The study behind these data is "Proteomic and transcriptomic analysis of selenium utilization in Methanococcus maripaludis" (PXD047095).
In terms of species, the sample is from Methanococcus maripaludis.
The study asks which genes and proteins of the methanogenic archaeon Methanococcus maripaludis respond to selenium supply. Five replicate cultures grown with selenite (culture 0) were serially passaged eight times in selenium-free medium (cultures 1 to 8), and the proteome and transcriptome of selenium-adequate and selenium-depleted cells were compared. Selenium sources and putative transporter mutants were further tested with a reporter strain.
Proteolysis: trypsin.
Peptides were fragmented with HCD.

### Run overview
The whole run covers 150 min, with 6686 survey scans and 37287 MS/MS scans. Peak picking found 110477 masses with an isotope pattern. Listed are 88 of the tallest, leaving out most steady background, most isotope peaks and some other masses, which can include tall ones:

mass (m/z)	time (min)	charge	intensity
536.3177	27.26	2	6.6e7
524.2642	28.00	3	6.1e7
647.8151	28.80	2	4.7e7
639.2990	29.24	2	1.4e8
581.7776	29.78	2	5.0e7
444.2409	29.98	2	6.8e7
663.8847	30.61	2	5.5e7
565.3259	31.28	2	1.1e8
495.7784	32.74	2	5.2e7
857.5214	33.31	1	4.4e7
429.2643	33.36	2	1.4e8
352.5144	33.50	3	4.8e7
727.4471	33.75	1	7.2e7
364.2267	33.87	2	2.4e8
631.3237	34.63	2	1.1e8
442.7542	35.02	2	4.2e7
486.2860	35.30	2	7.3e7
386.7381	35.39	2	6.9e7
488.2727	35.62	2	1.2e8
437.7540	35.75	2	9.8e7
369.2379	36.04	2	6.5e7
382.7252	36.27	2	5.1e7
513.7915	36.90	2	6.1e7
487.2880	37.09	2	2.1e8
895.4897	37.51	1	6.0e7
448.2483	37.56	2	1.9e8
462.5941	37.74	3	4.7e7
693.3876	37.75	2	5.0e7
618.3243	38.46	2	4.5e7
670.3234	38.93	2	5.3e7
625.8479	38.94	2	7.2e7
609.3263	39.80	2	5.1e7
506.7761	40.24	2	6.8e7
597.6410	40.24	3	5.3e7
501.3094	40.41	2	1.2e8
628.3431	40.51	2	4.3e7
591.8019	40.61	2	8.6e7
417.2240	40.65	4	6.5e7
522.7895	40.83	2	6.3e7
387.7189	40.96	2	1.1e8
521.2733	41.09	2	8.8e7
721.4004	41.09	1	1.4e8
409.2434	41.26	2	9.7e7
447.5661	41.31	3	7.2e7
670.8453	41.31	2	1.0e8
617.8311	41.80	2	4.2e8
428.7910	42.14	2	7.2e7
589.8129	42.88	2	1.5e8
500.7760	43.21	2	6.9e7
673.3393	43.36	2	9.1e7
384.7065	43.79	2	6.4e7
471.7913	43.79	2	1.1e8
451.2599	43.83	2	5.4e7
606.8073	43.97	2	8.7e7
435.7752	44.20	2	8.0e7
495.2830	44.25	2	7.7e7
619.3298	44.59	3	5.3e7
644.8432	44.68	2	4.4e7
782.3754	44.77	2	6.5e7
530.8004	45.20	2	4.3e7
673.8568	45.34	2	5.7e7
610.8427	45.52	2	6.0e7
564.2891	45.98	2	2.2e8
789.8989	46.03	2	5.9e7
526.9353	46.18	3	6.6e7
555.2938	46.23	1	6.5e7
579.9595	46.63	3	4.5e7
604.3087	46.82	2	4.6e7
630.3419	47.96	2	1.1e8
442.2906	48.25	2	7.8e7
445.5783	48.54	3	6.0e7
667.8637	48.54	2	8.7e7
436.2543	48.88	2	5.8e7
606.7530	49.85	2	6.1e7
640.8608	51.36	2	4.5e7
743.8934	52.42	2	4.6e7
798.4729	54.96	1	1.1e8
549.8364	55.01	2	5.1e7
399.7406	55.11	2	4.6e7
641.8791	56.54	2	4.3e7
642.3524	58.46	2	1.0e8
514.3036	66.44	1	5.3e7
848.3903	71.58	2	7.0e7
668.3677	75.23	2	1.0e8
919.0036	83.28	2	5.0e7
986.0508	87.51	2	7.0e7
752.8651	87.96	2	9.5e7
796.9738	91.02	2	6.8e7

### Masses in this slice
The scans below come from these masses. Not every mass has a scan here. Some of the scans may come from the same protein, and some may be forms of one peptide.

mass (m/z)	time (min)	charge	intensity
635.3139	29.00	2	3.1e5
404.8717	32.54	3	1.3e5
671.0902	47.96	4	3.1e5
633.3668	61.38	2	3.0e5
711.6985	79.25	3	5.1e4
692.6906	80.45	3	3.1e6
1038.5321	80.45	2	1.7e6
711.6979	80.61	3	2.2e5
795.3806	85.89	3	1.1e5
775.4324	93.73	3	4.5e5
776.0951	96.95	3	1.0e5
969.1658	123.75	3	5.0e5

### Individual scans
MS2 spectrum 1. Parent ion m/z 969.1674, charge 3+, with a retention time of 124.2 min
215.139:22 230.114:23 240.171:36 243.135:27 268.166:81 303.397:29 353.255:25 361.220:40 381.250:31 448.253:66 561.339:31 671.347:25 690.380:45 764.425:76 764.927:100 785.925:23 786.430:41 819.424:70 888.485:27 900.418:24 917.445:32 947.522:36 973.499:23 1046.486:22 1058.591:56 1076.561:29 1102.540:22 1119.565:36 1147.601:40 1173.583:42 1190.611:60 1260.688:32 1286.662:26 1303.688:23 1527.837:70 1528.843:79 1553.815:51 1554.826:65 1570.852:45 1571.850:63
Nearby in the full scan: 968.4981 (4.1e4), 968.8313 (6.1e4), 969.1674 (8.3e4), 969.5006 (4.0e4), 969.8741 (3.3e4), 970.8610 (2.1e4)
Candidate sequences: {"IGAIHNVVFSGFSSDALAD(+57.02)RINDSKSK": "25%", "IGAIHNVVFSGFSSDALADRINDSK(+57.02)SK": "10%"}
These differ only in where the modification sits.
From: Acetate--CoA ligase (HNP85_001584, A0A7J9S1Q7), if the peptide is right
Assigned peaks for the first candidate: 1190.611: y10 | 1173.583: y10-NH3 | 1119.565: y9 | 947.522: y8 | 1286.662: y11-NH3 | 1303.688: y11 | 1102.540: y9-NH3

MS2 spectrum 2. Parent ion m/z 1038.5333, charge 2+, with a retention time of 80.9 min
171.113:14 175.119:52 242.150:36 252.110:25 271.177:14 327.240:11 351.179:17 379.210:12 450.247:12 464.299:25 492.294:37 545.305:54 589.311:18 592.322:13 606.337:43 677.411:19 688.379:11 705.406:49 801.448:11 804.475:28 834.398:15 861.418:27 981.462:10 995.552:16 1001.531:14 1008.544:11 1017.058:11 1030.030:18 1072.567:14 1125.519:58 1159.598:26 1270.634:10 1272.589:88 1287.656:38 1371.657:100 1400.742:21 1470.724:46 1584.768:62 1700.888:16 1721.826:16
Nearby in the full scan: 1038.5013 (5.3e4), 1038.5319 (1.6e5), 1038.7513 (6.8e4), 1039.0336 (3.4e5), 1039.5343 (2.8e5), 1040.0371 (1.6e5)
Candidate sequences: {"IGAIHNVVFSGFSSDALADR": "99%"}
From: Acetate--CoA ligase (HNP85_001584, A0A7J9S1Q7)
Assigned peaks: 1371.657: y13 | 1272.589: y12 | 1584.768: y15 | 1125.519: y11 | 545.305: y5 | 175.119: y1 | 705.406: b7 | 1470.724: y14 | 606.337: b6 | 492.294: b5 | 242.150: b3 | 804.475: b8 | 861.418: y16 2+ | 252.110: int HN | 464.299: a5 | 677.411: a7 | 589.311: b6-NH3 | 351.179: int HNV | 1721.826: y16 | 834.398: y8 | 171.113: b2 | 450.247: int HNVV | 379.210: int GAIH | 688.379: b7-NH3 | 981.462: y9

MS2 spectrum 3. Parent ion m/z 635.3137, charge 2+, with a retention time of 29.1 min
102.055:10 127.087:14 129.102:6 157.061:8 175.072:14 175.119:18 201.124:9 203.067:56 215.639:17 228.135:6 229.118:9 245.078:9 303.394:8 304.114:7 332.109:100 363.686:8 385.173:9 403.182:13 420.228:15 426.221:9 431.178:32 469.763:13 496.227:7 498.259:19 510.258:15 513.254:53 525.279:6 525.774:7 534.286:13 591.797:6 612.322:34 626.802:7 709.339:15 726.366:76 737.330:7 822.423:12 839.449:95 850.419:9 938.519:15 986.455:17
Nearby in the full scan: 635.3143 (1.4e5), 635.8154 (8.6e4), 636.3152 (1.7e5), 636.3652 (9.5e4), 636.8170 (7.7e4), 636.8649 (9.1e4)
Candidate sequences: {"SDEVLNVSGH(+57.02)R": "75%"}
From: Acetate--CoA ligase (HNP85_001584, A0A7J9S1Q7), if the peptide is right
Assigned peaks: 332.109: b3 | 839.449: y7 | 726.366: y6 | 203.067: b2 | 513.254: y4 | 612.322: y5 | 431.178: b4 | 175.119: y1 | 420.228: y7 2+ | 709.339: y6-NH3 | 938.519: y8 | 175.072: a2 | 403.182: a4 | 534.286: y9 2+ | 469.763: y8 2+ | 822.423: y7-NH3 | 102.055: imm E | 426.221: y3 | 201.124: int EV-CO | 245.078: int DE | 229.118: int EV | 363.686: y6 2+ | 304.114: a3 | 496.227: y4-NH3 | 525.774: y9-NH3 2+ | 626.802: p-NH3 2+ | 525.279: y9-H2O 2+ | 591.797: y10 2+ | 228.135: int LN

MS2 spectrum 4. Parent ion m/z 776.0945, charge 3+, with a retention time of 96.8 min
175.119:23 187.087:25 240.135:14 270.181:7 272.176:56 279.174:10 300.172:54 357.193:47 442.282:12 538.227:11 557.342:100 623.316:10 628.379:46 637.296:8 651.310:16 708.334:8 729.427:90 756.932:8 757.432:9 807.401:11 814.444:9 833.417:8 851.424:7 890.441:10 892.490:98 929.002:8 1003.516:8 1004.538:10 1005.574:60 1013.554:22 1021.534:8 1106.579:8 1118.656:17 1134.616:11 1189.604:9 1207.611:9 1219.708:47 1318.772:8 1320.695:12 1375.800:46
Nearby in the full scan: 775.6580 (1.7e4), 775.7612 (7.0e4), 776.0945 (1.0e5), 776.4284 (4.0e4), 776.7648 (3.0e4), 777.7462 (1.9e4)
Candidate sequences: {"LWGIVEN(+0.98)HGVTILYTAPTAIR with an M+1 precursor": "90%"}
From: Acetate--CoA ligase (HNP85_001584, A0A7J9S1Q7)
Assigned peaks: 557.342: y5 | 892.490: y8 | 729.427: y7 | 1005.574: y9 | 272.176: a2 | 300.172: b2 | 1219.708: y11 | 357.193: b3 | 628.379: y6 | 1375.800: y13 | 175.119: y1 | 1013.554: y19 2+ | 1118.656: y10 | 1320.695: b12 | 442.282: y4-H2O | 279.174: y5 2+ | 757.432: y14 2+ isotope | 1189.604: b11-H2O | 1207.611: b11 | 814.444: y15 2+ | 756.932: y14 2+ | 1318.772: y12 | 270.181: int GIV

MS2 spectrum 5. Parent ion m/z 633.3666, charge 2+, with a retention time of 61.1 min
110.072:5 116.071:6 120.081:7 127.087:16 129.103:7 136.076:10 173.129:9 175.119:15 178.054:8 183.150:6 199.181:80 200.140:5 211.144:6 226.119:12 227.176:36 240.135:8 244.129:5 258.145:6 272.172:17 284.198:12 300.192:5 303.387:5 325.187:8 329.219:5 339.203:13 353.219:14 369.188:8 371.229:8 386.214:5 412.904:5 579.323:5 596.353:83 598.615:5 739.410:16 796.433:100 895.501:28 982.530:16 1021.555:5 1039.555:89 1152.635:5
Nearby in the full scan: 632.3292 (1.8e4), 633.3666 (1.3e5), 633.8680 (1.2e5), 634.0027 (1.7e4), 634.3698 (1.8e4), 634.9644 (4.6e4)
Candidate sequences: {"LLGSVGE(+14.02)PINPR": "90%"}
From: Acetate--CoA ligase (HNP85_001584, A0A7J9S1Q7)
Assigned peaks: 796.433: y7 | 1039.555: y10 | 596.353: y5 | 199.181: a2 | 227.176: b2 | 895.501: y8 | 272.172: y2 | 739.410: y6 | 982.530: y9 | 175.119: y1 | 353.219: b4-H2O | 284.198: b3 | 226.119: int GSV-H2O | 240.135: int LGS-H2O | 369.188: y3-NH3 | 325.187: int PIN | 371.229: b4 | 258.145: int LGS | 211.144: int PI | 183.150: int PI-CO | 386.214: y3 | 579.323: y5-NH3 | 1152.635: y11 | 244.129: int GSV

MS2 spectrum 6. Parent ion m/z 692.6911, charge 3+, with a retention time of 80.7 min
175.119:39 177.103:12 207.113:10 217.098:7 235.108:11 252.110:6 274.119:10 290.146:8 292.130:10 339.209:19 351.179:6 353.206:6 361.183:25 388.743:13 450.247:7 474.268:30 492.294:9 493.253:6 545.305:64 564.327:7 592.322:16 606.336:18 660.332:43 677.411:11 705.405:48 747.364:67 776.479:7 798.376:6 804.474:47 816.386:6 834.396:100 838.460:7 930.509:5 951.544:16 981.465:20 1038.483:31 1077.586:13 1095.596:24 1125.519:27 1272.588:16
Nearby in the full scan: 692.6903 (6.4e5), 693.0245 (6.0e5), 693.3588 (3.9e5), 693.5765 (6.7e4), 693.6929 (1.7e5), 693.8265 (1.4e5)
The same neutral mass as scan 2, in a different charge state and at about the same time. The peaks in common include that scan's b7, b8, y1, y5, y8, y9, y11 and y12.
Candidate sequences: {"IGAIHNVVFSGFSSDALADR": "99%"}
From: Acetate--CoA ligase (HNP85_001584, A0A7J9S1Q7)
Assigned peaks: 834.396: y8 | 747.364: y7 | 545.305: y5 | 705.405: b7 | 804.474: b8 | 660.332: y6 | 175.119: y1 | 1038.483: y10 | 474.268: y4 | 1125.519: y11 | 361.183: y3 | 1095.596: b11 | 981.465: y9 | 606.336: b6 | 1272.588: y12 | 951.544: b9 | 1077.586: b11-H2O | 677.411: a7 | 235.108: int FS | 274.119: int FSG-H2O | 207.113: int FS-CO | 292.130: int FSG | 492.294: b5 | 290.146: y2 | 217.098: int FS-H2O | 450.247: int HNVV | 776.479: a8 | 353.206: b7 2+ | 816.386: y8-H2O | 252.110: int HN | 351.179: int HNV

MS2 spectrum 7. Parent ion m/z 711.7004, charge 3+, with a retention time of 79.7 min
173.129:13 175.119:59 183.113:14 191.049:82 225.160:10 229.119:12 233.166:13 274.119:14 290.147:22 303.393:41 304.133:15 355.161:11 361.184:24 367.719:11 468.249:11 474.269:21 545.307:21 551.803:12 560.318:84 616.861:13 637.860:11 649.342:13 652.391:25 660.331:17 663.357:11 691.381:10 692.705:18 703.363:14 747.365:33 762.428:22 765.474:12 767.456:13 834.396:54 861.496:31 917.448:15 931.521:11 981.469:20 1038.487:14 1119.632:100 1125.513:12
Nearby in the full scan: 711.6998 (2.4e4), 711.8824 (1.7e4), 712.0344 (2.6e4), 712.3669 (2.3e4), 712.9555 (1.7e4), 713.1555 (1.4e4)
Candidate sequences: {"IGAIH(+57.02)NVVFSGFSSDALADR": "40%", "(+57.02)-IGAIHNVVFSGFSSDALADR": "30%"}
These differ only in where the modification sits.
From: Acetate--CoA ligase (HNP85_001584, A0A7J9S1Q7), if the peptide is right
Assigned peaks for the first candidate: 175.119: y1 | 834.396: y8 | 747.365: y7 | 861.496: b8 | 361.184: y3 | 290.147: y2 | 762.428: b7 | 474.269: y4 | 545.307: y5 | 981.469: y9 | 660.331: y6 | 1038.487: y10 | 1125.513: y11 | 663.357: b6

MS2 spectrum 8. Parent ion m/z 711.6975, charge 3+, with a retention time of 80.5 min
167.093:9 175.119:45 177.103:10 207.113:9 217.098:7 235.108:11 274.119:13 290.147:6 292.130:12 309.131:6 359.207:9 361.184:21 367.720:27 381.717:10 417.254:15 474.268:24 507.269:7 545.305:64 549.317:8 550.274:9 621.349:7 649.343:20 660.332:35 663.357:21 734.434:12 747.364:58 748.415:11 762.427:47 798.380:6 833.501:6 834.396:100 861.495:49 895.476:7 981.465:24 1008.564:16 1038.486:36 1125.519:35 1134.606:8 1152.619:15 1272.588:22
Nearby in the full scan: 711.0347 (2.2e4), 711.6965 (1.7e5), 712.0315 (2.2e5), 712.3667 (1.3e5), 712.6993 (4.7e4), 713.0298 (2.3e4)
Relative to scan 2, this peptide measures about 57.02 Da heavier. Recurring here: scan 2's y1, y5, y8, y9, y11 and y12. Moved by the same mass: that scan's b5 to 549.317, b6 to 663.357, b7 to 762.427, b8 to 861.495.
Candidate sequences: {"IGAIH(+57.02)NVVFSGFSSDALADR": "50%", "(+57.02)-IGAIHNVVFSGFSSDALADR": "20%"}
These differ only in where the modification sits.
From: Acetate--CoA ligase (HNP85_001584, A0A7J9S1Q7), if the peptide is right
Assigned peaks for the first candidate: 834.396: y8 | 545.305: y5 | 747.364: y7 | 861.495: b8 | 762.427: b7 | 175.119: y1 | 1038.486: y10 | 1125.519: y11 | 660.332: y6 | 474.268: y4 | 981.465: y9 | 1272.588: y12 | 361.184: y3 | 663.357: b6 | 1008.564: b9 | 1152.619: b11 | 274.119: int FSG-H2O | 734.434: a7 | 292.130: int FSG | 235.108: int FS | 381.717: b7 2+ | 207.113: int FS-CO | 549.317: b5 | 1134.606: b11-H2O | 507.269: int H(+57.02)NVV | 217.098: int FS-H2O | 833.501: a8 | 290.147: y2 | 309.131: int H(+57.02)N

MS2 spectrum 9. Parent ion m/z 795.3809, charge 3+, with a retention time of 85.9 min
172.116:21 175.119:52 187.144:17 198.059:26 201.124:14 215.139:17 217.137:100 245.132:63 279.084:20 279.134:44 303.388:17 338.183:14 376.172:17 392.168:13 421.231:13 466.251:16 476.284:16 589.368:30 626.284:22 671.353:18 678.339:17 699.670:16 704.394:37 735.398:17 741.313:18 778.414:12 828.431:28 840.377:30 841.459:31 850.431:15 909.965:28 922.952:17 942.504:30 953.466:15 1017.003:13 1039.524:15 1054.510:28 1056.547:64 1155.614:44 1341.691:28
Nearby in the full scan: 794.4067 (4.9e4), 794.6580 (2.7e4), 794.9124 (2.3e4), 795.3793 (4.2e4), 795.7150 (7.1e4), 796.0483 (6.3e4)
Candidate sequences: unidentified

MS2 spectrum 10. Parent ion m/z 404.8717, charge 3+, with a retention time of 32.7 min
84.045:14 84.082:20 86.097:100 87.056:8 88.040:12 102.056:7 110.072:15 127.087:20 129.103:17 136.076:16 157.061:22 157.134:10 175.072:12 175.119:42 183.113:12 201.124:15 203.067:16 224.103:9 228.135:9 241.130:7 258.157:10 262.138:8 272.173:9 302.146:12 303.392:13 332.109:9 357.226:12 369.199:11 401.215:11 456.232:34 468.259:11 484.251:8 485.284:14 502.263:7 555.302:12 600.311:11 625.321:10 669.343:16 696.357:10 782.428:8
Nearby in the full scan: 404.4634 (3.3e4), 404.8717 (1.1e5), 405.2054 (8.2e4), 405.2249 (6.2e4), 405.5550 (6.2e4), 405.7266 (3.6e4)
Candidate sequences: {"SDEVLNVSGHR": "99%"}
From: Acetate--CoA ligase (HNP85_001584, A0A7J9S1Q7)
Assigned peaks: 86.097: imm L/I | 175.119: y1 | 456.232: y4 | 669.343: y6 | 203.067: b2 | 110.072: imm H | 84.045: imm E-H2O | 88.040: imm D | 555.302: y5 | 175.072: a2 | 369.199: y3 | 332.109: b3 | 228.135: int LN | 782.428: y7 | 87.056: imm N | 102.056: imm E

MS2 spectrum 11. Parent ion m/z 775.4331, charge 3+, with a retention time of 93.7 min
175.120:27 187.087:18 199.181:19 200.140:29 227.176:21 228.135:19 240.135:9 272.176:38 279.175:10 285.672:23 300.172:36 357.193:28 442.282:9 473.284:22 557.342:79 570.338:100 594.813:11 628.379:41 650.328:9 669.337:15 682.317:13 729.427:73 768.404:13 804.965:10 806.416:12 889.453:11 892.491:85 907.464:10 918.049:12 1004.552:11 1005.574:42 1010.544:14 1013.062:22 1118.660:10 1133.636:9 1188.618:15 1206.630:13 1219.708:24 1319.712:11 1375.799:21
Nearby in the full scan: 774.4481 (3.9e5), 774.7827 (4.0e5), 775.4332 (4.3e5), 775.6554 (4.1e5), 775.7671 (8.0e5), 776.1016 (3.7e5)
Candidate sequences: {"LWGIVENHGVTILYTAPTAIR": "50%", "LWGIVENHGVTLLYTAPTAIR": "50%"}
The I/L forms fit the peaks equally well.
From: Acetate--CoA ligase (HNP85_001584, A0A7J9S1Q7)
Assigned peaks for the first candidate: 892.491: y8 | 557.342: y5 | 729.427: y7 | 1005.574: y9 | 628.379: y6 | 272.176: a2 | 300.172: b2 | 357.193: b3 | 175.120: y1 | 1219.708: y11 | 1013.062: y19 2+ | 1375.799: y13 | 227.176: int IL | 199.181: int IL-CO | 1188.618: b11-H2O | 1206.630: b11 | 1319.712: b12 | 594.813: b11-H2O 2+ | 1004.552: y19-NH3 2+ | 1118.660: y10 | 279.175: y5 2+ | 442.282: y4-H2O

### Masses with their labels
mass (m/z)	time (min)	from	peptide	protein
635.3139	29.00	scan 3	SDEVLNVSGH(+57.02)R (uncertain)	Acetate--CoA ligase (A0A7J9S1Q7), if the peptide is right
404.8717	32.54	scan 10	SDEVLNVSGHR	Acetate--CoA ligase (A0A7J9S1Q7)
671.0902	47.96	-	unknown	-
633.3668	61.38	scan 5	LLGSVGE(+14.02)PINPR	Acetate--CoA ligase (A0A7J9S1Q7)
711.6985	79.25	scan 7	IGAIH(+57.02)NVVFSGFSSDALADR (only a guess)	Acetate--CoA ligase (A0A7J9S1Q7), if the peptide is right
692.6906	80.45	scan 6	IGAIHNVVFSGFSSDALADR	Acetate--CoA ligase (A0A7J9S1Q7)
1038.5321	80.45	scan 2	IGAIHNVVFSGFSSDALADR	Acetate--CoA ligase (A0A7J9S1Q7)
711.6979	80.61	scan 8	IGAIH(+57.02)NVVFSGFSSDALADR (uncertain)	Acetate--CoA ligase (A0A7J9S1Q7), if the peptide is right
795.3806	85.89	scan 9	unknown	-
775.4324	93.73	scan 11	LWGIVENHGVTILYTAPTAIR (I or L uncertain)	Acetate--CoA ligase (A0A7J9S1Q7)
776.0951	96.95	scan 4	LWGIVEN(+0.98)HGVTILYTAPTAIR with an M+1 precursor	Acetate--CoA ligase (A0A7J9S1Q7)
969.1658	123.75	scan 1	IGAIHNVVFSGFSSDALAD(+57.02)RINDSKSK (only a guess)	Acetate--CoA ligase (A0A7J9S1Q7), if the peptide is right

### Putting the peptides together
- Scans 2, 4, 5, 6, 10 and 11: 4 peptides of Acetate--CoA ligase (HNP85_001584, A0A7J9S1Q7). These scans cover residues 140-159, 325-345, 365-376 and 501-511 of its 636 residues. Scans 1, 3, 7 and 8 may belong here too.